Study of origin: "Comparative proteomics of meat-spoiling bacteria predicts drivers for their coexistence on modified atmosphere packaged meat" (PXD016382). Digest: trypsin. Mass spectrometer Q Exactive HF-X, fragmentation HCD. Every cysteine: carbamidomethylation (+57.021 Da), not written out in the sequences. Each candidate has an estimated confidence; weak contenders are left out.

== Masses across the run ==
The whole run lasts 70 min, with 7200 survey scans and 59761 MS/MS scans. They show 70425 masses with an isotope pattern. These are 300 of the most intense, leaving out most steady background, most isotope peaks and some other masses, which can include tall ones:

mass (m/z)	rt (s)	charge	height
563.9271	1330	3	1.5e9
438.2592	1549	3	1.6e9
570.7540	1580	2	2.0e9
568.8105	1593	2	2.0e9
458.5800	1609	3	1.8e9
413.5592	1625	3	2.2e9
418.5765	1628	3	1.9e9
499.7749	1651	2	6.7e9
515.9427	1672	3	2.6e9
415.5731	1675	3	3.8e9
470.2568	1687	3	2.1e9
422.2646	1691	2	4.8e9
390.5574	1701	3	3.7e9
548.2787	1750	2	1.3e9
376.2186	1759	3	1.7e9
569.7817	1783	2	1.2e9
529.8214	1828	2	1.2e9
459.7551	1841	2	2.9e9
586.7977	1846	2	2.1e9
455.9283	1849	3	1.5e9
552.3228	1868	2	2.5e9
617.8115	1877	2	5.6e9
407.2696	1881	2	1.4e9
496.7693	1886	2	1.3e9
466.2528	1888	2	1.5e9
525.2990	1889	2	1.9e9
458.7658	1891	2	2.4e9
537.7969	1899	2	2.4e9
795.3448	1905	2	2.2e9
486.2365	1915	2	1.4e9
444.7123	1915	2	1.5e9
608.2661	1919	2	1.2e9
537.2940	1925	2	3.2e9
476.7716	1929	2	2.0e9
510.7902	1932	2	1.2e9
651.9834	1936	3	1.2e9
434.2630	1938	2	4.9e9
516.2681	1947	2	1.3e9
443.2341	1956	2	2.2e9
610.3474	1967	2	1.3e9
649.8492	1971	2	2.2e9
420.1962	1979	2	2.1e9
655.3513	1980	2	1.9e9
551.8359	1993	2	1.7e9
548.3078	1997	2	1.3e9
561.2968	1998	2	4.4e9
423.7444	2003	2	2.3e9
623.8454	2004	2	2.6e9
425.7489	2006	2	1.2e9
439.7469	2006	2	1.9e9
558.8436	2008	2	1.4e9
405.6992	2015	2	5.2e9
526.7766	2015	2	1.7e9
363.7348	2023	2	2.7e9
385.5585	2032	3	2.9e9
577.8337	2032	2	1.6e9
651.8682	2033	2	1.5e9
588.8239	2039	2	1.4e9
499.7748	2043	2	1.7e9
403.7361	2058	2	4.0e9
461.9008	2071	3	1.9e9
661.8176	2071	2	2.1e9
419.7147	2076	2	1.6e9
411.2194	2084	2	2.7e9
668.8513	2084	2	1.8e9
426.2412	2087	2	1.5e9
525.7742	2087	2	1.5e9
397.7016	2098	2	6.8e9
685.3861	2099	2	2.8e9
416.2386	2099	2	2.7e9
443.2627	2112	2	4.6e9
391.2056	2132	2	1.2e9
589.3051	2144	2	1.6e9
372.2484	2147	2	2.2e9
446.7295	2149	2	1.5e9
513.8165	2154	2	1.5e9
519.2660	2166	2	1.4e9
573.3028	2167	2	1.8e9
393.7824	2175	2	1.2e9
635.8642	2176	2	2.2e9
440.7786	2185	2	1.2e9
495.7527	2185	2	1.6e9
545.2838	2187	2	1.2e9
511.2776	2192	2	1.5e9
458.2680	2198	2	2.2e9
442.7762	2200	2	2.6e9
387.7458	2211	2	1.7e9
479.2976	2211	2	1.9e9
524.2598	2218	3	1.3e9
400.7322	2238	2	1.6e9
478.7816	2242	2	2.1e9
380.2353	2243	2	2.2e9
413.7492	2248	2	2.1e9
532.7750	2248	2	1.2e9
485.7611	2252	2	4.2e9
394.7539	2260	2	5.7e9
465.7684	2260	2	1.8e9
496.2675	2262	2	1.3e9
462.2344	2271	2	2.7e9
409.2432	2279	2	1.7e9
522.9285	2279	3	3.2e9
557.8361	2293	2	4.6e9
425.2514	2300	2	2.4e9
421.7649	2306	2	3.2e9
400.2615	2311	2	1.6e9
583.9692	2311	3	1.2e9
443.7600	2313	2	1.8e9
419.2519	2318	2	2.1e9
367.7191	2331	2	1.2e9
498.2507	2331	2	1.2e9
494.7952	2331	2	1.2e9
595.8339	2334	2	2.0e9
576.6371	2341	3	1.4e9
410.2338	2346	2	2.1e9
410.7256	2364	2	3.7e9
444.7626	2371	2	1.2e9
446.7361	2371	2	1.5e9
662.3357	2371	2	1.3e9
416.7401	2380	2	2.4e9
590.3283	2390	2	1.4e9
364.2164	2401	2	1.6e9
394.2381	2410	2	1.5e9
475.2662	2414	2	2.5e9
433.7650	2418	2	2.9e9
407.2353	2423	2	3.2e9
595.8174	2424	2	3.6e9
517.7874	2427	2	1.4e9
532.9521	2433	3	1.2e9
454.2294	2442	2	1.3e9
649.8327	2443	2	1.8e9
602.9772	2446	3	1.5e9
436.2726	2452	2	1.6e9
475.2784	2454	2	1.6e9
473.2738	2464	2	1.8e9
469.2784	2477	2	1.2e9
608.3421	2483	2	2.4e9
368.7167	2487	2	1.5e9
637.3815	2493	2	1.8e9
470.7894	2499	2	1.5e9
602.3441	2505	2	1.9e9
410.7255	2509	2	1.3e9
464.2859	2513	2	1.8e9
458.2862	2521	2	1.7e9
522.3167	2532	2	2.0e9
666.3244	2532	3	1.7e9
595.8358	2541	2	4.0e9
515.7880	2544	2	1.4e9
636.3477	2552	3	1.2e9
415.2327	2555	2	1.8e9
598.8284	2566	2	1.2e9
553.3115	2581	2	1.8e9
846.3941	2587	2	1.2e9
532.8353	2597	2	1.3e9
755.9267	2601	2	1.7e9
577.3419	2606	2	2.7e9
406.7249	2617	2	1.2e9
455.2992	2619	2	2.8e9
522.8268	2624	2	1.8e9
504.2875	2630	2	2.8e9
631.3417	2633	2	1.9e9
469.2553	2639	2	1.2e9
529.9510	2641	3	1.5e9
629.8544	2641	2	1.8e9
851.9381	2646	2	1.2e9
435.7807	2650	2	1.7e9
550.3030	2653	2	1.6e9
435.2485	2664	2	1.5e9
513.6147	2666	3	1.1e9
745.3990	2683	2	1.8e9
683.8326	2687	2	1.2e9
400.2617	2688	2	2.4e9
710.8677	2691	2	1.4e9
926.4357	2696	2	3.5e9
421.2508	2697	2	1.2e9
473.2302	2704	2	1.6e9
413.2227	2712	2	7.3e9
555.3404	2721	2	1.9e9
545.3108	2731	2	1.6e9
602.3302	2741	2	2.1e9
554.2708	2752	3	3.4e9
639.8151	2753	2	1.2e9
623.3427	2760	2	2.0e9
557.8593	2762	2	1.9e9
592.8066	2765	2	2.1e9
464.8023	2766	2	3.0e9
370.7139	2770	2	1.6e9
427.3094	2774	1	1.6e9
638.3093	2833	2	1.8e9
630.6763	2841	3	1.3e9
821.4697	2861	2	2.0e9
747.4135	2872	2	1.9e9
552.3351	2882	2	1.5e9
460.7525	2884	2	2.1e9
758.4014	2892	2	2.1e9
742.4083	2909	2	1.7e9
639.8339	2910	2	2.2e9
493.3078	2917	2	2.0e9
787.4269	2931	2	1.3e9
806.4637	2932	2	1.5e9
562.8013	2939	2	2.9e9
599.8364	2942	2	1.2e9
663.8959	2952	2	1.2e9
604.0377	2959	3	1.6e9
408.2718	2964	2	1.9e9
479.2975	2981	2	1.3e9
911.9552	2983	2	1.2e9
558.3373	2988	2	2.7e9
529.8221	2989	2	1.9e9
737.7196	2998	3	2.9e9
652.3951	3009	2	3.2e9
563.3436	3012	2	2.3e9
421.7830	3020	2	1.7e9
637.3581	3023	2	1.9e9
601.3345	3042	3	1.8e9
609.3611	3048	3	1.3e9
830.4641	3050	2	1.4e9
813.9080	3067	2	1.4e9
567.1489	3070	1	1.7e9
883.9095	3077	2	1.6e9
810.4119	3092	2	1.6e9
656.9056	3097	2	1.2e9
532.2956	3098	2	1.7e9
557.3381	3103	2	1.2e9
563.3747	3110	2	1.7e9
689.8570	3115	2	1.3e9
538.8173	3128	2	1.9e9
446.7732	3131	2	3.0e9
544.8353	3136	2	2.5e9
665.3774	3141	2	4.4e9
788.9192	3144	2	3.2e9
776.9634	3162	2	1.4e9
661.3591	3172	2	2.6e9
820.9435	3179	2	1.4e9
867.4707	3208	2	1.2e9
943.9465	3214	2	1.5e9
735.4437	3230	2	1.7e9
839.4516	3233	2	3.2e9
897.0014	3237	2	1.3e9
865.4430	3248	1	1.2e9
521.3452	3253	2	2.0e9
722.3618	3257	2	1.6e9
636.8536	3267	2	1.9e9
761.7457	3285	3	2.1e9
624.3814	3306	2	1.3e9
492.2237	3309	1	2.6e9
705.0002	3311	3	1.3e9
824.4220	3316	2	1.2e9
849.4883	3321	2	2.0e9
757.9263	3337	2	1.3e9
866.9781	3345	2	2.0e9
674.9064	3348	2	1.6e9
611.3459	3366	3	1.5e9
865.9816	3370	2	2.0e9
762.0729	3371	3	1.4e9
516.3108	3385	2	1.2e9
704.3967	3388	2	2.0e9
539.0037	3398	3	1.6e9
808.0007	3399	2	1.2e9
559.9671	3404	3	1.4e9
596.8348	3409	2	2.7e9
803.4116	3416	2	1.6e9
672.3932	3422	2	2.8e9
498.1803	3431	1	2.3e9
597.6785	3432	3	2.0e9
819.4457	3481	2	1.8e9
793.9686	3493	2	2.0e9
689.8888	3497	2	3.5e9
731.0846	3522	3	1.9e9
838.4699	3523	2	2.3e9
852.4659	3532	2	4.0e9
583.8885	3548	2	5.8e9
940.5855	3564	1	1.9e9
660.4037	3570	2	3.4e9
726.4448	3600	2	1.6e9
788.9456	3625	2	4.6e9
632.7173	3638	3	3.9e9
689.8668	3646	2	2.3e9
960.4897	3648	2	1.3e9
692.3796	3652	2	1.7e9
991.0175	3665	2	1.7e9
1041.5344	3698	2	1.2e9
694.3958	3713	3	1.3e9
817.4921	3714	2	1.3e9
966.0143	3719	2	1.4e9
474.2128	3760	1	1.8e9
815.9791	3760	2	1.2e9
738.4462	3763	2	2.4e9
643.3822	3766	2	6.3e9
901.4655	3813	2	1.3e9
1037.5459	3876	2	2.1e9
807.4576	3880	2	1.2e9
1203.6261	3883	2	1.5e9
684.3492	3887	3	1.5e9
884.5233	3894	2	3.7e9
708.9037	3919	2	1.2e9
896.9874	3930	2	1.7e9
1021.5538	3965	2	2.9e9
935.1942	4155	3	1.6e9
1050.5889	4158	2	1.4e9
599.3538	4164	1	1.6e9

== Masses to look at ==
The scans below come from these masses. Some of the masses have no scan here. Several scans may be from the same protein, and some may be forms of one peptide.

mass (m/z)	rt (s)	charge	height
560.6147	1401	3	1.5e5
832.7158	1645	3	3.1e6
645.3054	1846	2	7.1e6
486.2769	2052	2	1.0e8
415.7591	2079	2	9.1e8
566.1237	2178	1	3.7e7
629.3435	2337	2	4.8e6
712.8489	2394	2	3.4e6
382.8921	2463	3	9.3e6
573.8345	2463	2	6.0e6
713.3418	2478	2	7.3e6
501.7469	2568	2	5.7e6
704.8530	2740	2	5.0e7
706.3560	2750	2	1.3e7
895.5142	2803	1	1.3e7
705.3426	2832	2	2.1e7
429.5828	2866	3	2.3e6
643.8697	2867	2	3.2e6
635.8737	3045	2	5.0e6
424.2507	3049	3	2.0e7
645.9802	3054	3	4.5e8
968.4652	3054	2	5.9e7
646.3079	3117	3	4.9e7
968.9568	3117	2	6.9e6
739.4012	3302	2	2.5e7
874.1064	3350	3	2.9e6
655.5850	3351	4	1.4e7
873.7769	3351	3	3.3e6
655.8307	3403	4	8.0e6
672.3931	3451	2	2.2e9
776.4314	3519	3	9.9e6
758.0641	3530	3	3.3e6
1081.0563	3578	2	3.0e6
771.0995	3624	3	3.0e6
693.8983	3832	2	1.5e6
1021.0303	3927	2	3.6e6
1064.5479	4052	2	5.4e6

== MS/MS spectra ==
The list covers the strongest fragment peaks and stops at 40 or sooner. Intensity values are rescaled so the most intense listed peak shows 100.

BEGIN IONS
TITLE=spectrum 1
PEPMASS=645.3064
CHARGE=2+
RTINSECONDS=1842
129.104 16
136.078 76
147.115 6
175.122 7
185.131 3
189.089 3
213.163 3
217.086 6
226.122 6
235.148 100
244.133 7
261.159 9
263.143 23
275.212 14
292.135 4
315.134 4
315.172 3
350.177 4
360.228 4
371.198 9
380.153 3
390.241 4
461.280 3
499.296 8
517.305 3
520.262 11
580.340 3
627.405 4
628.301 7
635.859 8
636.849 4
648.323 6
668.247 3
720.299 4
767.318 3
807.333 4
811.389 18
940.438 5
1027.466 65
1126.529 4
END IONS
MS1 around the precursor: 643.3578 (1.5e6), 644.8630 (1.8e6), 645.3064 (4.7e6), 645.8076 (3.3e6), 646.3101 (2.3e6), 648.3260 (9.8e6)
Ions assigned: 235.148 [a2], 136.078 [imm Y], 1027.466 [y8], 263.143 [b2], 811.389 [y6], 129.104 [y1-H2O], 520.262 [y4], 261.159 [y2], 244.133 [y2-NH3], 648.323 [y5], 217.086 [int(SE)], 147.115 [y1], 940.438 [y7], 1126.529 [y9], 350.177 [b3], 292.135 [int(YQ)], 360.228 [y3], 189.089 [int(SE-CO)], 380.153 [int(SEY)]
Top candidate: YVSEYQCVNK (0.99)
From: Beta-glucoside operon antiterminator (BTBSAS_170015, A0A1D2KEJ8)

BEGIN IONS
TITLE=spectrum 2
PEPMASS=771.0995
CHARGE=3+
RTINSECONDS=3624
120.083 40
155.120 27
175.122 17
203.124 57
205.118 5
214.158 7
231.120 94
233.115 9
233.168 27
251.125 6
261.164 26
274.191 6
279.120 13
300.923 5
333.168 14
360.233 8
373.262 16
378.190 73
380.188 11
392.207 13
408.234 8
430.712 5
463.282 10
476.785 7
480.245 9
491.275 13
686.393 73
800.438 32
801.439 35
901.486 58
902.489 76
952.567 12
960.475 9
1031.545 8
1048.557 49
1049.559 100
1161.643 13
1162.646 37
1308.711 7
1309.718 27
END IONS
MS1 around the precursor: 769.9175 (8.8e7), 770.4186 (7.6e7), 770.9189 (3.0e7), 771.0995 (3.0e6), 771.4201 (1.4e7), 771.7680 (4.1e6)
Ions assigned: 120.083 [imm F], 952.567 [y8], 960.475 [b9-NH3], 480.245 [b9-H2O^2], 476.785 [y8^2], 214.158 [a2], 430.712 [b8-H2O^2]
Top candidate: QIAAMHPEVPLATPALLFYTK (0.55)
From: Glyoxalase/bleomycin resistance/extradiol dioxygenase family protein (CNY62_04665, A0A1D2LUW3), if the peptide is right

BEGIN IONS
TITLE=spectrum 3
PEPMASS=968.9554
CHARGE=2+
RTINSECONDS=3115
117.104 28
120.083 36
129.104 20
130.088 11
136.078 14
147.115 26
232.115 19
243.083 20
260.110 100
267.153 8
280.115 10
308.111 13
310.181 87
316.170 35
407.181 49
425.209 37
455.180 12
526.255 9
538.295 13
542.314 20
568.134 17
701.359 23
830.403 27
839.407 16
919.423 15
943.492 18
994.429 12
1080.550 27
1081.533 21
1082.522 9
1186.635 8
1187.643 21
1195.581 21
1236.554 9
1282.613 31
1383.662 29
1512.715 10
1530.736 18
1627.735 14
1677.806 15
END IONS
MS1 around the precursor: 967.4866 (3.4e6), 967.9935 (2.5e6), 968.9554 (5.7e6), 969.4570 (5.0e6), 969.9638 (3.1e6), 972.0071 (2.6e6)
Ions assigned: 260.110 [b2], 310.181 [y2], 407.181 [b3], 425.209 [y3], 120.083 [imm F], 1282.613 [y10], 1383.662 [y11], 1080.550 [y8], 830.403 [y6], 147.115 [y1], 701.359 [y5], 1195.581 [y9], 129.104 [y1-H2O], 232.115 [a2], 1530.736 [y12], 943.492 [y7], 839.407 [y13^2], 1677.806 [y13], 919.423 [y14^2], 136.078 [imm Y], 1627.735 [b13], 538.295 [y4], 308.111 [int(CF)], 455.180 [int(CFF)], 994.429 [b8], 130.088 [y1-NH3], 1512.715 [y12-H2O], 280.115 [int(CF-CO)], 1236.554 [b10]
Top candidate: VCFFTSN[Deamidated]HIEYIDYK (0.95)
From: Small ribosomal subunit protein bS18 (rpsR, A0A1D2JZ32)

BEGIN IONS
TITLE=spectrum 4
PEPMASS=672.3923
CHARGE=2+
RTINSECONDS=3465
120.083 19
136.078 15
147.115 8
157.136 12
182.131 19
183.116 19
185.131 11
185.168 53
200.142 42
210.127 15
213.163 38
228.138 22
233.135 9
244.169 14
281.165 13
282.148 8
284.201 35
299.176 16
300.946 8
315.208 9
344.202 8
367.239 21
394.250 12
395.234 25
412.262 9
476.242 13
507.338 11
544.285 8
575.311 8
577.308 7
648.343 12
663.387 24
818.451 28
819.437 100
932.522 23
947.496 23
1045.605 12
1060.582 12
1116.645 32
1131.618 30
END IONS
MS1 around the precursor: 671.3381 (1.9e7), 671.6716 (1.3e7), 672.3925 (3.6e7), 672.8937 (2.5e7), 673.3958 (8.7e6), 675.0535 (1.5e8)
Ions assigned: 819.437 [y7], 200.142 [a2], 1116.645 [y10], 395.234 [b4-NH3], 663.387 [precursor-H2O^2], 932.522 [y8], 228.138 [b2], 120.083 [imm F], 299.176 [b3], 210.127 [b2-H2O], 476.242 [y4], 281.165 [b3-H2O], 394.250 [b4-H2O], 1045.605 [y9], 157.136 [int(AL-CO)], 507.338 [b5-H2O], 185.131 [int(AL)], 412.262 [b4], 147.115 [y1], 282.148 [b3-NH3], 575.311 [y5], 544.285 [int(PFVAE)], 344.202 [int(PFV)]
Top candidate: QVALLPFVAEEK (0.99)
From: Small ribosomal subunit protein bS18 (rpsR, A0A1D2JZ32)
Probably co-isolated: LVALEGLAFDAPK/2 at m/z 672.39, with 213.163 [b2], 244.169 [y2], 284.201 [b3], 315.208 [y3], 577.308 [y5], 648.343 [y6], 818.451 [y8], 947.496 [y9], 1060.582 [y10], 1131.618 [y11]

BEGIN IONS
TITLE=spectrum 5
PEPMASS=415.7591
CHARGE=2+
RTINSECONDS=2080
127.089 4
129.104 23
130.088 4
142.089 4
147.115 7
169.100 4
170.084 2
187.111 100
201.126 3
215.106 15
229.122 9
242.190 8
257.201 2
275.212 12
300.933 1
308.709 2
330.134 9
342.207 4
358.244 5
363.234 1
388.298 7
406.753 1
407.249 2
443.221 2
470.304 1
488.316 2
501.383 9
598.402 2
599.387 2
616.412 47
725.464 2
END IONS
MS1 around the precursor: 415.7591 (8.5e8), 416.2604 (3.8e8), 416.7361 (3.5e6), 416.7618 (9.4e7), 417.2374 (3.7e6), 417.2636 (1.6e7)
Ions assigned: 187.111 [a2], 616.412 [y5], 129.104 [y1-H2O], 215.106 [b2], 275.212 [y2], 501.383 [y4], 330.134 [b3], 229.122 [int(DL)], 242.190 [int(LK)], 147.115 [y1], 388.298 [y3], 358.244 [y6^2], 342.207 [int(DLL)], 130.088 [y1-NH3], 201.126 [int(DL-CO)], 598.402 [y5-H2O], 443.221 [b4], 257.201 [y2-H2O], 308.709 [y5^2], 599.387 [y5-NH3], 407.249 [precursor-NH3^2], 406.753 [precursor-H2O^2], 470.304 [int(DLLK)]
Top candidate: DVDLLKK (0.99)
From: Small ribosomal subunit protein bS18 (rpsR, A0A1D2JZ32)

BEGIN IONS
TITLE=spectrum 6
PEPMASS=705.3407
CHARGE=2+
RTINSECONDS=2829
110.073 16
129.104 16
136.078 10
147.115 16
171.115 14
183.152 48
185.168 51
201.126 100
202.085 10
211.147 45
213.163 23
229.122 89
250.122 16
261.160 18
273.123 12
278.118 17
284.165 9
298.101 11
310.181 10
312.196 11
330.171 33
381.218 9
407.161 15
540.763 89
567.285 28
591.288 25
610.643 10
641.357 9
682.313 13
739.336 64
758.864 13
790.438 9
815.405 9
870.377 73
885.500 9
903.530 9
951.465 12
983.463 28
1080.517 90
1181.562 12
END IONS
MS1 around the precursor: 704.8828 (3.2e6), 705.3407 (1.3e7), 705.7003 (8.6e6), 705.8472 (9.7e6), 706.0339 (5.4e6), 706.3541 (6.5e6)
Ions assigned: 201.126 [a2], 1080.517 [y10], 540.763 [y10^2], 229.122 [b2], 870.377 [y8], 739.336 [y7], 183.152 [int(PL-CO)], 211.147 [int(PL)], 330.171 [b3], 567.285 [y5], 983.463 [y9], 591.288 [y11^2], 147.115 [y1], 129.104 [y1-H2O], 682.313 [y6], 1181.562 [y11], 312.196 [int(ITP)], 136.078 [imm Y], 310.181 [y2], 381.218 [y3]
Top candidate: DITPLMGN[Deamidated]GEAYK (0.99)
From: Adenine phosphoribosyltransferase (apt, A0A1D2L5C2)

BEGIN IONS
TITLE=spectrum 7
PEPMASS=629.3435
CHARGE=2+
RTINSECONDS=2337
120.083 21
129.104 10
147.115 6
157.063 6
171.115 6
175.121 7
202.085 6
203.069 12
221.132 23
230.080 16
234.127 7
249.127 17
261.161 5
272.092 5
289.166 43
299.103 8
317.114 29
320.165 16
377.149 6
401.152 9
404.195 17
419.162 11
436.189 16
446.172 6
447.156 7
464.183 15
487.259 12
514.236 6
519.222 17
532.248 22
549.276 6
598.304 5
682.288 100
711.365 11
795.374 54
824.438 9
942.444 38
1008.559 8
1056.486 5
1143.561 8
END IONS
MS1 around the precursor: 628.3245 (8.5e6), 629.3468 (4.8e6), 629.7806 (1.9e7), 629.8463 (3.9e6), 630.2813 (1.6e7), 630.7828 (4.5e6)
Ions assigned: 120.083 [imm F], 129.104 [y1-H2O], 147.115 [y1], 171.115 [b2], 261.161 [y2], 598.304 [y5]
Top candidate: IGFTQLAEHNK (0.90)
From: Glyoxalase/bleomycin resistance/extradiol dioxygenase family protein (CNY62_04665, A0A1D2LUW3)

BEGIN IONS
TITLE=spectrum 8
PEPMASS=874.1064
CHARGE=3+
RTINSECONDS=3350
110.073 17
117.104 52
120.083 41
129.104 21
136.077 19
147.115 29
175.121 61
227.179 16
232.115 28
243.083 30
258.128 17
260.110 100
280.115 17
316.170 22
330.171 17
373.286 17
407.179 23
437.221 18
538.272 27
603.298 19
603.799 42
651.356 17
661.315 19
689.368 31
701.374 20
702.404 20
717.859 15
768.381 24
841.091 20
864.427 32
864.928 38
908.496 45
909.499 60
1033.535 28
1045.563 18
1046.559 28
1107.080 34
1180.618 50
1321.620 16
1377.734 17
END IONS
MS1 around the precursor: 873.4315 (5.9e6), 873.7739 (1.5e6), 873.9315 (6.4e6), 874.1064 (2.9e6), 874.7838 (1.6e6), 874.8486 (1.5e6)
Ions assigned: 260.110 [b2], 1180.618 [y19^2], 120.083 [imm F], 1107.080 [y18^2], 147.115 [y1], 232.115 [a2], 1033.535 [y17^2], 407.179 [b3], 129.104 [y1-H2O], 136.077 [imm Y], 373.286 [y3], 110.073 [imm H]
Top candidate: VCFFTSNHIEYIDYKDVDLLK picked at isotope +1 (0.90)
From: Small ribosomal subunit protein bS18 (rpsR, A0A1D2JZ32)

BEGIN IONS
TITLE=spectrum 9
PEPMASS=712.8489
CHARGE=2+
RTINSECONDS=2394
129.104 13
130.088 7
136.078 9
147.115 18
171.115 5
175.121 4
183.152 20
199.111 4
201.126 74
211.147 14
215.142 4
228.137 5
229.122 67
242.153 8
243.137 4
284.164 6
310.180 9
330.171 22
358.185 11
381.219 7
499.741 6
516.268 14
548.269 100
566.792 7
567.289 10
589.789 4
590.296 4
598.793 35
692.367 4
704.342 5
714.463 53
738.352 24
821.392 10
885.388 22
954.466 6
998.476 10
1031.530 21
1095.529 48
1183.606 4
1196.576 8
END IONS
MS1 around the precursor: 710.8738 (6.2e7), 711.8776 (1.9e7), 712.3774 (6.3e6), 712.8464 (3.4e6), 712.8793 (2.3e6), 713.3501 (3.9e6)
Compared with scan 6, the neutral mass is about 15.02 Da heavier. The peaks in common include scan 6's b2, b3, y1, y2, y3 and y5. Shifted by that mass, divided by the ion's charge: scan 6's y8 to 885.388, y9 to 998.476, y10 to 1095.529, y10^2 to 548.269, y11 to 1196.576.
Ions assigned: 548.269 [y10^2], 201.126 [a2], 229.122 [b2], 1095.529 [y10], 598.793 [y11^2], 738.352 [y7], 885.388 [y8], 330.171 [b3], 1031.530 [y10-CH4SO], 183.152 [int(PL-CO)], 147.115 [y1], 516.268 [y10-CH4SO^2], 211.147 [int(PL)], 129.104 [y1-H2O], 358.185 [int(PLM[Oxidation])], 567.289 [y5], 998.476 [y9], 821.392 [y8-CH4SO], 310.180 [y2], 136.078 [imm Y], 1196.576 [y11], 381.219 [y3], 566.792 [y11-CH4SO^2], 130.088 [y1-NH3], 499.741 [y9^2], 171.115 [int(TP-CO)], 704.342 [precursor-NH3^2], 590.296 [y11-H2O^2 M+1], 589.789 [y11-H2O^2], 215.142 [int(IT)], 199.111 [int(TP)]
Top candidate: DITPLM[Oxidation]GNGEAYK (0.99)
From: Adenine phosphoribosyltransferase (apt, A0A1D2L5C2)

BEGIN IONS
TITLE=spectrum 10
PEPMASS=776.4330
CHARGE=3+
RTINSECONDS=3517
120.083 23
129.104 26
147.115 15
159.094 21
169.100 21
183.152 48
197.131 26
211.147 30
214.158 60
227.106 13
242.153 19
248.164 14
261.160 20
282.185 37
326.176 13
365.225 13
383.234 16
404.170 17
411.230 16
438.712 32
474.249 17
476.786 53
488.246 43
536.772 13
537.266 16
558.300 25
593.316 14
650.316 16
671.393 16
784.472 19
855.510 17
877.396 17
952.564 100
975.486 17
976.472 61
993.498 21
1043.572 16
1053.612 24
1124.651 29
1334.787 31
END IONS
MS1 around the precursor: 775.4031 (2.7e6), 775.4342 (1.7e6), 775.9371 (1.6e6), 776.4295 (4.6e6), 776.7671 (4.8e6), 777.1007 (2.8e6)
Ions assigned: 952.564 [y8], 976.472 [b9-NH3], 214.158 [a2], 476.786 [y8^2], 183.152 [int(PL-CO)], 488.246 [b9-H2O^2], 282.185 [int(PLA)], 438.712 [b8-H2O^2], 1334.787 [y12], 211.147 [int(PL)], 1124.651 [y10], 197.131 [int(VP)], 129.104 [y1-H2O], 558.300 [y4], 1053.612 [y9], 120.083 [imm F], 169.100 [int(PA)], 993.498 [b9], 784.472 [y6], 242.153 [b2], 975.486 [b9-H2O], 877.396 [b8-NH3], 855.510 [y7], 671.393 [y5], 383.234 [int(PLAT)], 650.316 [b6-H2O], 537.266 [b10-NH3^2], 411.230 [y3], 1043.572 [y19^2], 147.115 [y1], 593.316 [b11-H2O^2], 248.164 [y2], 326.176 [int(PEV)], 227.106 [int(PE)], 536.772 [b10-H2O^2]
Top candidate: QIAAM[Oxidation]HPEVPLATPALLFYTK (0.99)
From: Glyoxalase/bleomycin resistance/extradiol dioxygenase family protein (CNY62_04665, A0A1D2LUW3)

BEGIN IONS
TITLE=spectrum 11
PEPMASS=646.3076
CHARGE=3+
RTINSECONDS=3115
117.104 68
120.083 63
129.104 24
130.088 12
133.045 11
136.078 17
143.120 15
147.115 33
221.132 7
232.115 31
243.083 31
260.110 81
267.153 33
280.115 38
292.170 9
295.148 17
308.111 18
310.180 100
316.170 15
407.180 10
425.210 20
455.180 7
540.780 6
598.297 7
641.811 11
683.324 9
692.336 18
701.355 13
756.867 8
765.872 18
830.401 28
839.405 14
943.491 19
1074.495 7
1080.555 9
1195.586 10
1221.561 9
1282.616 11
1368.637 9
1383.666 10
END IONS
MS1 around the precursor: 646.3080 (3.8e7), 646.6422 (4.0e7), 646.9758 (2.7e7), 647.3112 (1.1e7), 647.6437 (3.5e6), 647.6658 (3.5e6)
Same neutral mass as scan 3, in a different charge state and at about the same time. Shared peaks include that scan's y5, y6, y7, y8, y9, y10, y11 and y13^2.
Ions assigned: 310.180 [y2], 260.110 [b2], 120.083 [imm F], 280.115 [int(CF-CO)], 267.153 [int(FF-CO)], 147.115 [y1], 232.115 [a2], 830.401 [y6], 129.104 [y1-H2O], 425.210 [y3], 943.491 [y7], 692.336 [y11^2], 765.872 [y12^2], 308.111 [int(CF)], 136.078 [imm Y], 295.148 [int(FF)], 839.405 [y13^2], 701.355 [y5], 130.088 [y1-NH3], 1282.616 [y10], 641.811 [y10^2], 133.045 [imm C(cam)], 407.180 [b3], 1195.586 [y9], 1383.666 [y11], 683.324 [y11-H2O^2], 292.170 [y2-H2O], 1080.555 [y8], 756.867 [y12-H2O^2], 455.180 [int(CFF)], 598.297 [y9^2], 540.780 [y8^2]
Top candidate: VCFFTSN[Deamidated]HIEYIDYK (0.99)
From: Small ribosomal subunit protein bS18 (rpsR, A0A1D2JZ32)

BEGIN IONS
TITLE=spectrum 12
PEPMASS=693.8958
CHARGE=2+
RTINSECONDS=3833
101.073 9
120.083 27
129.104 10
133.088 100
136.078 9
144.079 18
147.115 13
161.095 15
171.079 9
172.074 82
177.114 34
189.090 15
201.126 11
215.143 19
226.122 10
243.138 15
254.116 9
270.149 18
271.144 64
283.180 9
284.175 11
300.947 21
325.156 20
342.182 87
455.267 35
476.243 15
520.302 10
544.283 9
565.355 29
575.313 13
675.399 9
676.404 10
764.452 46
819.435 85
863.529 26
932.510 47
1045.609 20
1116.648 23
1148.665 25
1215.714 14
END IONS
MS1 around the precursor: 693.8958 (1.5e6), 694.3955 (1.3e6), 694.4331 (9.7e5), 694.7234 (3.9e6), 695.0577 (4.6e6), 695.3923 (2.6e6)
Compared with scan 4, this peptide measures about 43.01 Da heavier. Recurring here: scan 4's y1, y4, y5, y7, y9 and y10. Moved by the same mass: that scan's b2 to 271.144, b3 to 342.182, b4 to 455.267.
Ions assigned: 342.182 [b3], 819.435 [y7], 172.074 [b1], 271.144 [b2], 455.267 [b4], 120.083 [imm F], 1116.648 [y10], 1045.609 [y9], 325.156 [b3-NH3], 144.079 [a1], 476.243 [y4], 1215.714 [y11], 575.313 [y5], 147.115 [y1], 129.104 [y1-H2O], 544.283 [int(PFVAE)], 101.073 [imm Q], 254.116 [b2-NH3]
Top candidate: [Carbamyl]-QVALLPFVAEEK (0.90)
From: Small ribosomal subunit protein bS18 (rpsR, A0A1D2JZ32)

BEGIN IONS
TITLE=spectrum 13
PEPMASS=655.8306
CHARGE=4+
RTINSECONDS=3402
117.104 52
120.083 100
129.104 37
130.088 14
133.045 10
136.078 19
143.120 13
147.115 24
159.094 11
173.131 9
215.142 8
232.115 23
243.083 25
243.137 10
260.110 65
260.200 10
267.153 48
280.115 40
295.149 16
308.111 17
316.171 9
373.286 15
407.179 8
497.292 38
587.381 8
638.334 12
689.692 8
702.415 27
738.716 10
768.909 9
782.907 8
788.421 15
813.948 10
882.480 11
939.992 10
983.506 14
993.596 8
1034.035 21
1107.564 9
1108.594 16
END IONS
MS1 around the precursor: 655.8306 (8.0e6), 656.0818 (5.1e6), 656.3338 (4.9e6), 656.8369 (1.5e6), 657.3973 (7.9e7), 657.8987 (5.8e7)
Against scan 11, this peptide measures about 683.39 Da heavier. Recurring here: scan 11's b2, b3 and y1. Shifted by that mass, divided by the ion's charge: scan 11's y3 to 1108.594 (y9 here), y8^2 to 882.480 (y14^2 here), y9^2 to 939.992 (y15^2 here), y10^2 to 983.506 (y16^2 here), y11^2 to 1034.035 (y17^2 here).
Ions assigned: 120.083 [imm F], 260.110 [b2], 267.153 [int(FF-CO)], 280.115 [int(CF-CO)], 497.292 [y8^2], 129.104 [y1-H2O], 702.415 [y6], 147.115 [y1], 232.115 [a2], 1034.035 [y17^2], 136.078 [imm Y], 308.111 [int(CF)], 1108.594 [y9], 295.149 [int(FF)], 373.286 [y3], 983.506 [y16^2], 130.088 [y1-NH3], 882.480 [y14^2], 813.948 [y13^2], 133.045 [imm C(cam)], 738.716 [y18^3], 260.200 [y2], 939.992 [y15^2], 243.137 [int(IE)], 1107.564 [y18^2], 689.692 [y17^3], 215.142 [int(IE-CO)], 587.381 [y5], 407.179 [b3]
Top candidate: VCFFTSN[Deamidated]HIEYIDYKDVDLLK (0.98)
From: Small ribosomal subunit protein bS18 (rpsR, A0A1D2JZ32)

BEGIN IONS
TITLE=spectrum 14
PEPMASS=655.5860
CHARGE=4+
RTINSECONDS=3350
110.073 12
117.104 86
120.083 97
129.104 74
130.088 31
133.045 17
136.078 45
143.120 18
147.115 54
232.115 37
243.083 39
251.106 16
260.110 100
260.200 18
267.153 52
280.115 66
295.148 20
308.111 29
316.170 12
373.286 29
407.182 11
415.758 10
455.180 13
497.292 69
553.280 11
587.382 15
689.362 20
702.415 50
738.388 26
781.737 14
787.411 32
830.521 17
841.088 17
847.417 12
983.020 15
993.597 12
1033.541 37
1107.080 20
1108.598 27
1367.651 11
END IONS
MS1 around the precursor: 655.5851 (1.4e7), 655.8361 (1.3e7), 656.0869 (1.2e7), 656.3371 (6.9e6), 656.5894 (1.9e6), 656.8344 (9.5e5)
Relative to scan 13, the neutral mass is about 0.98 Da lighter. Shared peaks include that scan's b3, y1, y2, y3, y5, y6, y8^2 and y9. Shifted by that mass, divided by the ion's charge: scan 13's y16^2 to 983.020, y17^2 to 1033.541, y17^3 to 689.362, y18^2 to 1107.080, y18^3 to 738.388.
Ions assigned: 260.110 [b2], 120.083 [imm F], 129.104 [y1-H2O], 497.292 [y8^2], 280.115 [int(CF-CO)], 147.115 [y1], 267.153 [int(FF-CO)], 702.415 [y6], 136.078 [imm Y], 232.115 [a2], 1033.541 [y17^2], 787.411 [y19^3], 130.088 [y1-NH3], 308.111 [int(CF)], 373.286 [y3], 1108.598 [y9], 738.388 [y18^3], 689.362 [y17^3], 1107.080 [y18^2], 295.148 [int(FF)], 260.200 [y2], 133.045 [imm C(cam)], 587.382 [y5], 983.020 [y16^2], 455.180 [int(CFF)], 110.073 [imm H], 407.182 [b3], 415.758 [y7^2]
Top candidate: VCFFTSNHIEYIDYKDVDLLK (0.99)
From: Small ribosomal subunit protein bS18 (rpsR, A0A1D2JZ32)

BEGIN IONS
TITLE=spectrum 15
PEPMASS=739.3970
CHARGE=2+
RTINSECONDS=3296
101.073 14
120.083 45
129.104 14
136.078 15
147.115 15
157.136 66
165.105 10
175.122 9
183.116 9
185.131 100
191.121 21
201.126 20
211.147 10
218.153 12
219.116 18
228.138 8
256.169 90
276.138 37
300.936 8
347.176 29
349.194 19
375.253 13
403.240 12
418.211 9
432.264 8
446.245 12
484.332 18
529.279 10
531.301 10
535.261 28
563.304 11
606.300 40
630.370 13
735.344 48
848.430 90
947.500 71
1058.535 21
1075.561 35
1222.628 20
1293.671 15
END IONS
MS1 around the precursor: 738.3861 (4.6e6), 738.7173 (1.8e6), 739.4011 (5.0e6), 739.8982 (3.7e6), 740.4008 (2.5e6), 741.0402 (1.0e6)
Ions assigned: 185.131 [b2], 256.169 [b3], 848.430 [y8], 947.500 [y9], 157.136 [a2], 735.344 [y7], 120.083 [imm F], 606.300 [y6], 276.138 [int(FQ)], 1075.561 [y10], 347.176 [int(AFQ)], 535.261 [y5], 191.121 [int(AF-CO)], 1058.535 [y10-NH3], 201.126 [y2-NH3], 1222.628 [y11], 349.194 [y3], 219.116 [int(AF)], 1293.671 [y12], 147.115 [y1], 129.104 [y1-H2O], 101.073 [imm Q], 630.370 [b6], 403.240 [b4], 218.153 [y2], 446.245 [int(AFQV)], 531.301 [b5], 529.279 [y10-H2O^2], 228.138 [int(QV)]
Top candidate: ALAFQVIEAGEMAK (0.90)
From: DegV family protein (CNY62_10915, A0A1D2KZS7)

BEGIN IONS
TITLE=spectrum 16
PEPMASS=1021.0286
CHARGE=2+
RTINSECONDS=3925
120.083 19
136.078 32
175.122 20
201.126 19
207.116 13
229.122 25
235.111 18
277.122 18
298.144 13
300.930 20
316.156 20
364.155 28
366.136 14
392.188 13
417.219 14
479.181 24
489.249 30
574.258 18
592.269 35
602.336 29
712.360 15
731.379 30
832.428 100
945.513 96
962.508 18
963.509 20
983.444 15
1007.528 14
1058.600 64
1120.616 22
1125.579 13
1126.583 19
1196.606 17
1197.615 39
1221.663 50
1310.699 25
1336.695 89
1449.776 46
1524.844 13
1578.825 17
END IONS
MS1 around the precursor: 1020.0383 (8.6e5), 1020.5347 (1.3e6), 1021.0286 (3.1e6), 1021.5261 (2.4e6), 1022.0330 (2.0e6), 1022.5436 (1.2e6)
Ions assigned: 832.428 [y7], 945.513 [y8], 1336.695 [y11], 1058.600 [y9], 1221.663 [y10], 1449.776 [y12], 592.269 [b5], 136.078 [imm Y], 731.379 [y6], 489.249 [y4], 602.336 [y5], 364.155 [int(SFE)], 229.122 [b2], 316.156 [b3], 175.122 [y1], 201.126 [a2], 120.083 [imm F], 574.258 [b5-H2O], 277.122 [int(FE)], 235.111 [int(SF)], 1578.825 [y13], 983.444 [b8], 298.144 [b3-H2O], 392.188 [int(IDY)], 207.116 [int(SF-CO)]
Top candidate: LDSFEIDYLITEINAER (0.99)
From: histidine kinase (BTBSAS_10289, A0A1D2KC60)

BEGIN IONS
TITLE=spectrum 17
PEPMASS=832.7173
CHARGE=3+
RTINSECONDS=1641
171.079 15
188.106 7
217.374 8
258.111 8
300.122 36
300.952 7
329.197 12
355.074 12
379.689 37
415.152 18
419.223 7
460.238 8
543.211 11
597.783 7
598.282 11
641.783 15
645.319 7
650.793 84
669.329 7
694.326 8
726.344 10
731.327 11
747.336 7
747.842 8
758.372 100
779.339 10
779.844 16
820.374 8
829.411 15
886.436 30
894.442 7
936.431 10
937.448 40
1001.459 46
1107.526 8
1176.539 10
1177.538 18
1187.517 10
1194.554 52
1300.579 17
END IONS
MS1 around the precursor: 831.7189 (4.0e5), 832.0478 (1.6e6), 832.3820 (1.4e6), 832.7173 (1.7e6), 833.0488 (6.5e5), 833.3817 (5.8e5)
Ions assigned: no ion series assigned
Top candidate: unknown

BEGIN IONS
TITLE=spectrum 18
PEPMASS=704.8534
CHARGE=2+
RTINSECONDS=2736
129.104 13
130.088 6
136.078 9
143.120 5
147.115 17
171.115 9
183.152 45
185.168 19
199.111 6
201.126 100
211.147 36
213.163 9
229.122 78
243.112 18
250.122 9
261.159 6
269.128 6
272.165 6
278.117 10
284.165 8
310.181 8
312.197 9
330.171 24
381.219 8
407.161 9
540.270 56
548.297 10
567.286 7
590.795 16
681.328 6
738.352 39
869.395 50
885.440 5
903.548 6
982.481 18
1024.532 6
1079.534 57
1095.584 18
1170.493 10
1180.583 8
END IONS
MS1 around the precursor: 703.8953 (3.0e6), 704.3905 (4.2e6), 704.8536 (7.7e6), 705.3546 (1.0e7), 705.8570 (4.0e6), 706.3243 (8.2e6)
Relative to scan 6, this peptide measures about 0.97 Da lighter. Recurring here: scan 6's b2, b3, y1, y2, y3 and y5. Shifted by that mass: scan 6's y6 to 681.328, y7 to 738.352, y8 to 869.395, y9 to 982.481, y10 to 1079.534.
Ions assigned: 201.126 [a2], 229.122 [b2], 1079.534 [y10], 540.270 [y10^2], 869.395 [y8], 183.152 [int(PL-CO)], 738.352 [y7], 211.147 [int(PL)], 330.171 [b3], 982.481 [y9], 147.115 [y1], 590.795 [y11^2], 129.104 [y1-H2O], 171.115 [int(TP-CO)], 136.078 [imm Y], 312.197 [int(ITP)], 1180.583 [y11], 381.219 [y3], 310.181 [y2], 567.286 [y5], 199.111 [int(TP)], 130.088 [y1-NH3], 681.328 [y6]
Top candidate: DITPLMGNGEAYK (0.99)
From: Adenine phosphoribosyltransferase (apt, A0A1D2L5C2)

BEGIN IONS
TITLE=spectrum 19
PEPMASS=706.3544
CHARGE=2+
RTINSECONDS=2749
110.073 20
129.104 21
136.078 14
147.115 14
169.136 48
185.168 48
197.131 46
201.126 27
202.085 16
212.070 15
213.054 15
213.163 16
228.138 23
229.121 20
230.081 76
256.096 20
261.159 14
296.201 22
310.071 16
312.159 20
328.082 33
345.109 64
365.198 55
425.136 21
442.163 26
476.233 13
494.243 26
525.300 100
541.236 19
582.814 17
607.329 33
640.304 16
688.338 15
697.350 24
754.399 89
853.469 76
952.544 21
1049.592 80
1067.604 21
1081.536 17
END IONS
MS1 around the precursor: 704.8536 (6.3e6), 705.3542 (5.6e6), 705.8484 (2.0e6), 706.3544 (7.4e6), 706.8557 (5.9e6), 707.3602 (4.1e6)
Ions assigned: 525.300 [y9-H2O^2], 754.399 [y6-H2O], 1049.592 [y9-H2O], 230.081 [b2], 853.469 [y7-H2O], 345.109 [b3], 169.136 [int(PV-CO)], 185.168 [int(VL-CO)], 197.131 [int(PV)], 328.082 [b3-NH3], 442.163 [b4], 697.350 [precursor-H2O^2], 296.201 [int(PVV)], 1067.604 [y9], 129.104 [y1-H2O], 952.544 [y8-H2O], 425.136 [b4-NH3], 110.073 [imm H], 312.159 [int(DPV)], 541.236 [b5], 582.814 [y10-H2O^2], 640.304 [b6], 213.163 [int(VL)], 202.085 [a2], 213.054 [b2-NH3], 212.070 [b2-H2O], 147.115 [y1]
Top candidate: DNDPVVVLEHM[Oxidation]K (0.70)

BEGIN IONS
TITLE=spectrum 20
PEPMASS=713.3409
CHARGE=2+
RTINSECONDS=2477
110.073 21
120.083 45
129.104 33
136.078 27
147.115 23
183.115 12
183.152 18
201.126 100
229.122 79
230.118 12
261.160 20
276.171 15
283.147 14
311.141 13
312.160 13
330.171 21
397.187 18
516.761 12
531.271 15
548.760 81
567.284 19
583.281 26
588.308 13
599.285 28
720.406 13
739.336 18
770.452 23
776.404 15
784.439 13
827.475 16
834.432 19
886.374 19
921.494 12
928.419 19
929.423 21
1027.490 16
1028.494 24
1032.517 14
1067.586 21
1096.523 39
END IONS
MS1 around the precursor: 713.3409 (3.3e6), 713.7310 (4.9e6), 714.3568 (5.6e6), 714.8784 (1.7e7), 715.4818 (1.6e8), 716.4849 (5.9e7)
Relative to scan 9, the neutral mass is about 0.98 Da heavier. Recurring here: scan 9's b2, b3, y1 and y5. Moved by the same mass, divided by the ion's charge: scan 9's y7 to 739.336, y8 to 886.374, y10 to 1096.523, y10^2 to 548.760, y11^2 to 599.285.
Ions assigned: 201.126 [a2], 548.760 [y10^2], 229.122 [b2], 1096.523 [y10], 129.104 [y1-H2O], 599.285 [y11^2], 136.078 [imm Y], 147.115 [y1], 330.171 [b3], 886.374 [y8], 567.284 [y5], 739.336 [y7], 1032.517 [y10-CH4SO], 312.160 [b3-H2O], 516.761 [y10-CH4SO^2]
Top candidate: DITPLM[Oxidation]GN[Deamidated]GEAYK (0.98)
From: Adenine phosphoribosyltransferase (apt, A0A1D2L5C2)

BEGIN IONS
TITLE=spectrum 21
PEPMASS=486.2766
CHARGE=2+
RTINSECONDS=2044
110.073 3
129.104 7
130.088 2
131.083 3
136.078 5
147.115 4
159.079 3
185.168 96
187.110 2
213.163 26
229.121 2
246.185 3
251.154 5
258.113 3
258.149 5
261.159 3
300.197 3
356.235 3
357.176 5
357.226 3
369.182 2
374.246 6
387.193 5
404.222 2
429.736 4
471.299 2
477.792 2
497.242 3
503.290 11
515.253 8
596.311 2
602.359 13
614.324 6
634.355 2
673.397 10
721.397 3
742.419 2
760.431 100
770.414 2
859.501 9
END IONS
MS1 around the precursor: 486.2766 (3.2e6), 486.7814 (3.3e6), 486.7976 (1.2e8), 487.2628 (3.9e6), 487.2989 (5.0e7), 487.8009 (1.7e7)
Ions assigned: 251.154 [b2], 147.115 [y1], 261.159 [y2], 110.073 [imm H], 721.397 [y6], 130.088 [y1-NH3]
Top candidate: LHEALFNK (0.90)
From: Glyoxalase/bleomycin resistance/extradiol dioxygenase family protein (CNY62_04665, A0A1D2LUW3)

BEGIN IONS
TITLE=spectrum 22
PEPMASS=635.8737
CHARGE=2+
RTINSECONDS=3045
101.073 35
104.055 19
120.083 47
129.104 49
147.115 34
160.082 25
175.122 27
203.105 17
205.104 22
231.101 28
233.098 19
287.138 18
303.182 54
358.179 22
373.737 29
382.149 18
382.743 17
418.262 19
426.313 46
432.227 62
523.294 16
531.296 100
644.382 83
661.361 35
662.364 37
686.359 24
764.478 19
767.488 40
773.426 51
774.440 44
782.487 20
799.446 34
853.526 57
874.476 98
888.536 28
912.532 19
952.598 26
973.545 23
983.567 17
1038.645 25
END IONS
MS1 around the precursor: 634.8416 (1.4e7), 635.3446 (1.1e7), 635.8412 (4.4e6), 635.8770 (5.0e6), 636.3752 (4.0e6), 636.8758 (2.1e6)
Ions assigned: 767.488 [y7], 147.115 [y1], 1038.645 [y10], 205.104 [a2], 233.098 [b2], 104.055 [imm M]
Top candidate: MTSAIGHLLSIK (0.90)
From: DegV family protein (CNY62_10915, A0A1D2KZS7)

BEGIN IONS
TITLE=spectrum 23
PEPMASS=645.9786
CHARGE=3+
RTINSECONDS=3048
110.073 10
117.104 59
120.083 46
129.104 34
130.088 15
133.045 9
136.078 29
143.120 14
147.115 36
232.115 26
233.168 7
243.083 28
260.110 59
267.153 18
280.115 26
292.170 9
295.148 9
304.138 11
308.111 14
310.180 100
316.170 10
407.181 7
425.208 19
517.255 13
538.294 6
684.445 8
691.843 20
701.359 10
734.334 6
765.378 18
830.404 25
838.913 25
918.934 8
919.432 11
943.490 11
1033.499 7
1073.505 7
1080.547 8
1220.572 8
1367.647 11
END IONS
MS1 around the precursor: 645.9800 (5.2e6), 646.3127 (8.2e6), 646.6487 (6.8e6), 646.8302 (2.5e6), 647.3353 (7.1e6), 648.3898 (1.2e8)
Relative to scan 3, the neutral mass is about 0.98 Da lighter. Recurring here: that scan's y1, y2, y3, y4, y5, y6, y7 and y8. Moved by the same mass, divided by the ion's charge: that scan's y13^2 to 838.913, y14^2 to 918.934.
Ions assigned: 310.180 [y2], 260.110 [b2], 120.083 [imm F], 147.115 [y1], 129.104 [y1-H2O], 136.078 [imm Y], 280.115 [int(CF-CO)], 232.115 [a2], 830.404 [y6], 838.913 [y13^2], 691.843 [y11^2], 425.208 [y3], 765.378 [y12^2], 267.153 [int(FF-CO)], 130.088 [y1-NH3], 308.111 [int(CF)], 919.432 [y14^2 M+1], 943.490 [y7], 110.073 [imm H], 701.359 [y5], 292.170 [y2-H2O], 295.148 [int(FF)], 133.045 [imm C(cam)], 918.934 [y14^2], 1080.547 [y8], 407.181 [b3], 538.294 [y4]
Top candidate: VCFFTSNHIEYIDYK (0.99)
From: Small ribosomal subunit protein bS18 (rpsR, A0A1D2JZ32)

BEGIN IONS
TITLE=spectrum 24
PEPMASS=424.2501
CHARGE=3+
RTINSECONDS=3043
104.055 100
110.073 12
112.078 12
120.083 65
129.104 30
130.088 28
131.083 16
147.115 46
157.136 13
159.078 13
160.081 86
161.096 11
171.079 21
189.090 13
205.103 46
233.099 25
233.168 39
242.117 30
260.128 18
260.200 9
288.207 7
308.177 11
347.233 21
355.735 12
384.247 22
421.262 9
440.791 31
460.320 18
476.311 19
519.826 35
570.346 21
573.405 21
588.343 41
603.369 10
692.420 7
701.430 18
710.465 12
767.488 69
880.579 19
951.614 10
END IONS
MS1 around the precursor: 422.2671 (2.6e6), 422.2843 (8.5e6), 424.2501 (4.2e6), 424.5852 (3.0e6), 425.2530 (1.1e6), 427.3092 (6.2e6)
Same neutral mass as scan 22, in a different charge state and at about the same time. Recurring here: that scan's b2, y1 and y7.
Ions assigned: 104.055 [imm M], 767.488 [y7], 147.115 [y1], 205.103 [a2], 519.826 [y10^2], 440.791 [y8^2], 129.104 [y1-H2O], 242.117 [int(TSA-H2O)], 130.088 [y1-NH3], 233.099 [b2], 384.247 [y7^2], 570.346 [y11^2], 347.233 [y3], 573.405 [y5], 171.079 [int(TS-H2O)], 476.311 [y9^2], 880.579 [y8], 260.128 [int(TSA)], 460.320 [y4], 131.083 [int(SA-CO)], 189.090 [int(TS)], 159.078 [int(SA)], 710.465 [y6], 355.735 [y6^2], 110.073 [imm H], 161.096 [int(TS-CO)], 308.177 [int(IGH)], 951.614 [y9], 260.200 [y2], 421.262 [int(IGHL)]
Top candidate: MTSAIGHLLSIK (0.99)
From: DegV family protein (CNY62_10915, A0A1D2KZS7)

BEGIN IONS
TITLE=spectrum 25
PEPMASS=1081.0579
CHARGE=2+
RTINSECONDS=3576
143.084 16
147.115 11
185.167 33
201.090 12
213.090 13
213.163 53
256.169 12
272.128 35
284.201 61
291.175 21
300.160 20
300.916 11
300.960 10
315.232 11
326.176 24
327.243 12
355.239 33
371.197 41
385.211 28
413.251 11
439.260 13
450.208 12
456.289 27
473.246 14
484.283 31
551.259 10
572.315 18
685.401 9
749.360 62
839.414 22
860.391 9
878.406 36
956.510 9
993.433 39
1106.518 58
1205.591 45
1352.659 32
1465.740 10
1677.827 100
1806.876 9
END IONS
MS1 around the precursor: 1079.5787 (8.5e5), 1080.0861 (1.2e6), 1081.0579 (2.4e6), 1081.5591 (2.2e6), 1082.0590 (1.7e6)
Ions assigned: 1677.827 [y15], 749.360 [y7], 284.201 [b3], 1106.518 [y10], 213.163 [b2], 1205.591 [y11], 993.433 [y9], 878.406 [y8], 272.128 [int(AAE)], 355.239 [b4], 185.167 [a2], 1352.659 [y12], 484.283 [b5], 385.211 [int(LAAE)], 456.289 [a5], 326.176 [int(PDL)], 839.414 [y15^2], 300.160 [int(PTT)], 572.315 [int(PDLFV)], 143.084 [int(AA)], 473.246 [int(PDLF)], 213.090 [int(PD)], 256.169 [int(LAA)], 327.243 [a4], 201.090 [int(AE)], 450.208 [y4], 147.115 [y1], 1465.740 [y13], 551.259 [y5], 685.401 [int(PDLFVL)], 860.391 [y8-H2O], 1806.876 [y16]
Top candidate: VLAAEPDLFVLDEPTTGMDK (0.99)
From: Zn(II) transporter (ATP-binding protein) (znuC, A0A2X0PVK5)

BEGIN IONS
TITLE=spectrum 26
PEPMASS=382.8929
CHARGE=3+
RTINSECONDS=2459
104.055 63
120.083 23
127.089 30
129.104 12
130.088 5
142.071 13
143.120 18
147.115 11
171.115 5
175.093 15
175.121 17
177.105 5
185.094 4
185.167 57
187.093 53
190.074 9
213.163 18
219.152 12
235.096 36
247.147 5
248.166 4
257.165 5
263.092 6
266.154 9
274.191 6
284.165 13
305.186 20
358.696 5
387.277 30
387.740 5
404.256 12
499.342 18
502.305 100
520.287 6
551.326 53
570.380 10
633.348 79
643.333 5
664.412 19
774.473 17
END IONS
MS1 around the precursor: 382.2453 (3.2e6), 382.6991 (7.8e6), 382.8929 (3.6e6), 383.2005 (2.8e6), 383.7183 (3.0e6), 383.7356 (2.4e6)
Ions assigned: 104.055 [imm M], 120.083 [imm F], 499.342 [y4], 774.473 [y7], 175.093 [a2], 129.104 [y1-H2O], 147.115 [y1], 570.380 [y5], 387.740 [y7^2], 130.088 [y1-NH3]
Top candidate: AMGIGFAPVRK (0.85)
From: Adenine phosphoribosyltransferase (apt, A0A1D2L5C2)

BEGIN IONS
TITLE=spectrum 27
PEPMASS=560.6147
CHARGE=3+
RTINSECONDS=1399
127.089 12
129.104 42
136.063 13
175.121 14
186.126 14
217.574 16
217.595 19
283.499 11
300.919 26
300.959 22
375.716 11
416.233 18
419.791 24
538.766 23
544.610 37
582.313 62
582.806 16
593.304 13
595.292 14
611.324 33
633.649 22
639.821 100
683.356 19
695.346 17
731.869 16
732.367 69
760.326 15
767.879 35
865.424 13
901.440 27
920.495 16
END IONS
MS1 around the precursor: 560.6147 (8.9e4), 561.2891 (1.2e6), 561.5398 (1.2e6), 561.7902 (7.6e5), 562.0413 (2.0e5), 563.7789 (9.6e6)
Ions assigned: no ion series assigned
Top candidate: no reliable match

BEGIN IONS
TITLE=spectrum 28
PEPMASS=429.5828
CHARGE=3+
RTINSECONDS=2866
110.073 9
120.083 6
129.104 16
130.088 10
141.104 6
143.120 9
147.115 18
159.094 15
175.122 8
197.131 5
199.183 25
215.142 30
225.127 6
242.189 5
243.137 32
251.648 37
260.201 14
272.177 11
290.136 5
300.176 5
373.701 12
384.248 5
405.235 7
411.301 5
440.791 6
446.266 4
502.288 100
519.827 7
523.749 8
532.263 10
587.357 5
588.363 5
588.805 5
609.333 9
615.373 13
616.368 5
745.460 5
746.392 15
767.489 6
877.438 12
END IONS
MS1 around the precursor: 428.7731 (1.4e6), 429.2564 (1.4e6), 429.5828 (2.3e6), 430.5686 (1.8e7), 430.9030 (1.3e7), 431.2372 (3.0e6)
Relative to scan 24, the neutral mass is about 16.00 Da heavier. Shared peaks include scan 24's y1, y2, y7, y7^2, y8^2 and y10^2.
Ions assigned: 147.115 [y1], 129.104 [y1-H2O], 260.201 [y2], 130.088 [y1-NH3], 110.073 [imm H], 519.827 [y10^2], 767.489 [y7], 440.791 [y8^2], 242.189 [y2-H2O], 384.248 [y7^2]
Top candidate: M[Oxidation]TSAIGHLLSIK (0.90)
From: DegV family protein (CNY62_10915, A0A1D2KZS7)
Probably co-isolated: IIWMHYGELK/3 at m/z 430.57, with 446.266 [y4], 609.333 [y5], 746.392 [y6], 877.438 [y7]

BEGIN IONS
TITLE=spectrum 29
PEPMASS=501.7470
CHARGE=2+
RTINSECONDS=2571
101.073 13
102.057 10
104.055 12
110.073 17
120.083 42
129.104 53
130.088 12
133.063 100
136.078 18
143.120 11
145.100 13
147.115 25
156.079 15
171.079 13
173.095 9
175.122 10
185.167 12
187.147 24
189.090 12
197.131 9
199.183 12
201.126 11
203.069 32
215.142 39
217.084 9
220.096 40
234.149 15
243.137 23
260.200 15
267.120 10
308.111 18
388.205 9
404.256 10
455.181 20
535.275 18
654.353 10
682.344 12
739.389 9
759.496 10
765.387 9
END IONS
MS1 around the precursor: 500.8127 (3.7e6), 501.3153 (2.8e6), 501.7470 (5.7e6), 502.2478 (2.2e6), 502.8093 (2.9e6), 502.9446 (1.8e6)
Ions assigned: 133.063 [y1], 120.083 [imm F], 220.096 [y2], 203.069 [y2-NH3], 455.181 [int(CFF)], 535.275 [b4], 682.344 [b5], 654.353 [a5], 388.205 [b3], 765.387 [b6-H2O]
Top candidate: KVCFFTSN (0.99)
From: Small ribosomal subunit protein bS18 (rpsR, A0A1D2JZ32)

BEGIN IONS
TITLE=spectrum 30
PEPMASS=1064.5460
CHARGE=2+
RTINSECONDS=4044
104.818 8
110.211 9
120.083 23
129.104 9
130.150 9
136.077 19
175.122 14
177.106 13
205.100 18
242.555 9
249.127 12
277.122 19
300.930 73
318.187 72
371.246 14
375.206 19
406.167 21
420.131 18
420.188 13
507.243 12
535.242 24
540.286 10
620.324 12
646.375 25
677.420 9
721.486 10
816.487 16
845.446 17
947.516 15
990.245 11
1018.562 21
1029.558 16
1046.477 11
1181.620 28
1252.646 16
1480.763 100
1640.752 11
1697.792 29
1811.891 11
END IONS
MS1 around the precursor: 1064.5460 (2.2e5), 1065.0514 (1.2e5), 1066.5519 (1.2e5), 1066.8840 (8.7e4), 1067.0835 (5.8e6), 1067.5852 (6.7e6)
Ions assigned: 1480.763 [y14], 318.187 [b3], 1697.792 [y16], 1181.620 [y11], 646.375 [y6], 120.083 [imm F], 1018.562 [y10], 375.206 [int(GIGF)], 136.077 [imm Y], 205.100 [b2], 1252.646 [y12], 816.487 [y8], 947.516 [y9], 175.122 [y1], 371.246 [y3], 177.106 [a2], 1640.752 [y15]
Top candidate: GFIIGCPMAYAMGIGFAPVR (0.99)
From: Adenine phosphoribosyltransferase (apt, A0A1D2L5C2)

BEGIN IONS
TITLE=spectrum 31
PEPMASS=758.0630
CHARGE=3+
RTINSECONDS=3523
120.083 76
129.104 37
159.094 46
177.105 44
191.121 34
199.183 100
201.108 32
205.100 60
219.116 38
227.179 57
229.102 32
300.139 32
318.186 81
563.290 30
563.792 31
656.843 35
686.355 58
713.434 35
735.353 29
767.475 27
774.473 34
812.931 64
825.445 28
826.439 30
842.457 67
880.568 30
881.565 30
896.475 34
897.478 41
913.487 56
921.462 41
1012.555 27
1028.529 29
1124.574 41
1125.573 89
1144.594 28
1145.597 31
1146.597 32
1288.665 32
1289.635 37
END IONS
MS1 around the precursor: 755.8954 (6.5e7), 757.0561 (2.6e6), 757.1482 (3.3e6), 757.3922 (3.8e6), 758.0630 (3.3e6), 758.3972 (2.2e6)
Ions assigned: 318.186 [b3], 120.083 [imm F], 812.931 [y15^2], 205.100 [b2], 177.105 [a2], 921.462 [y17^2], 129.104 [y1-H2O], 774.473 [y7]
Top candidate: GFIIGCPMAYAM[Oxidation]GIGFAPVRK (0.65); else GFIIGCPM[Oxidation]AYAMGIGFAPVRK (0.20)
The fragments leave the site open.
From: Adenine phosphoribosyltransferase (apt, A0A1D2L5C2)

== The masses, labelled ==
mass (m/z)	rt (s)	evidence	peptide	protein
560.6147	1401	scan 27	unknown	-
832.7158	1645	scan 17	unknown	-
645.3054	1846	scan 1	YVSEYQCVNK	Beta-glucoside operon antiterminator (A0A1D2KEJ8)
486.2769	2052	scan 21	LHEALFNK	Glyoxalase/bleomycin resistance/extradiol dioxygenase family protein (A0A1D2LUW3)
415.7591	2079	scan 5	DVDLLKK	rpsR
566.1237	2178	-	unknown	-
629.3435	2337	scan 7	IGFTQLAEHNK	Glyoxalase/bleomycin resistance/extradiol dioxygenase family protein (A0A1D2LUW3)
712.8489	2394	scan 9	DITPLM[Oxidation]GNGEAYK	apt
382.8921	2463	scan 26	AMGIGFAPVRK	apt
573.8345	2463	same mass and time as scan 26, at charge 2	AMGIGFAPVRK	apt
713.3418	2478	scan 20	DITPLM[Oxidation]GN[Deamidated]GEAYK	apt
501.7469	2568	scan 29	KVCFFTSN	rpsR
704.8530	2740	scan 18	DITPLMGNGEAYK	apt
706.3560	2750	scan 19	DNDPVVVLEHM[Oxidation]K (uncertain)	-
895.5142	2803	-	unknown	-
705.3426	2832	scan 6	DITPLMGN[Deamidated]GEAYK	apt
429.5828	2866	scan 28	M[Oxidation]TSAIGHLLSIK	DegV family protein (A0A1D2KZS7)
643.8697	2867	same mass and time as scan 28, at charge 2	M[Oxidation]TSAIGHLLSIK	DegV family protein (A0A1D2KZS7)
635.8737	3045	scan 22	MTSAIGHLLSIK	DegV family protein (A0A1D2KZS7)
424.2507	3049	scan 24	MTSAIGHLLSIK	DegV family protein (A0A1D2KZS7)
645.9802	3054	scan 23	VCFFTSNHIEYIDYK	rpsR
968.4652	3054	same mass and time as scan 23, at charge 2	VCFFTSNHIEYIDYK	rpsR
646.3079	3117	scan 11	VCFFTSN[Deamidated]HIEYIDYK	rpsR
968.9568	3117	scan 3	VCFFTSN[Deamidated]HIEYIDYK	rpsR
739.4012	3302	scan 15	ALAFQVIEAGEMAK	DegV family protein (A0A1D2KZS7)
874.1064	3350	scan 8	VCFFTSNHIEYIDYKDVDLLK picked at isotope +1	rpsR
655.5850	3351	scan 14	VCFFTSNHIEYIDYKDVDLLK	rpsR
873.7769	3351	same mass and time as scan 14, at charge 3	VCFFTSNHIEYIDYKDVDLLK	rpsR
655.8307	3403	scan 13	VCFFTSN[Deamidated]HIEYIDYKDVDLLK	rpsR
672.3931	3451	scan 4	QVALLPFVAEEK	rpsR
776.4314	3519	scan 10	QIAAM[Oxidation]HPEVPLATPALLFYTK	Glyoxalase/bleomycin resistance/extradiol dioxygenase family protein (A0A1D2LUW3)
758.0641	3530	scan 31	GFIIGCPMAYAM[Oxidation]GIGFAPVRK (site uncertain)	apt
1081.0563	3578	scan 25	VLAAEPDLFVLDEPTTGMDK	znuC
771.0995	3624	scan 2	QIAAMHPEVPLATPALLFYTK (uncertain)	Glyoxalase/bleomycin resistance/extradiol dioxygenase family protein (A0A1D2LUW3), if the peptide is right
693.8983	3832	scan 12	[Carbamyl]-QVALLPFVAEEK	rpsR
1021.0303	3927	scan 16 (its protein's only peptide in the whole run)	LDSFEIDYLITEINAER	histidine kinase (A0A1D2KC60) (rests on one peptide)
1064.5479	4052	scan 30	GFIIGCPMAYAMGIGFAPVR	apt

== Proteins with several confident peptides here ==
- Scans 3, 4, 5, 8, 11, 12, 13, 14, 23 and 29: 5 peptides of Small ribosomal subunit protein bS18 (rpsR, A0A1D2JZ32). These scans cover residues 13-35 and 68-79 of its 79 residues.
- Scans 6, 9, 18, 20, 26, 30 and 31: 4 peptides of Adenine phosphoribosyltransferase (apt, A0A1D2L5C2). These scans cover residues 25-37 and 62-82 of its 173 residues.
- Scans 7, 10 and 21: 3 peptides of Glyoxalase/bleomycin resistance/extradiol dioxygenase family protein (CNY62_04665, A0A1D2LUW3). These scans cover residues 26-36, 61-81 and 86-93 of its 124 residues. Scan 2 may belong here too.
- Scans 15, 22, 24 and 28: 2 peptides of DegV family protein (CNY62_10915, A0A1D2KZS7). These scans cover residues 122-135 and 175-186 of its 279 residues.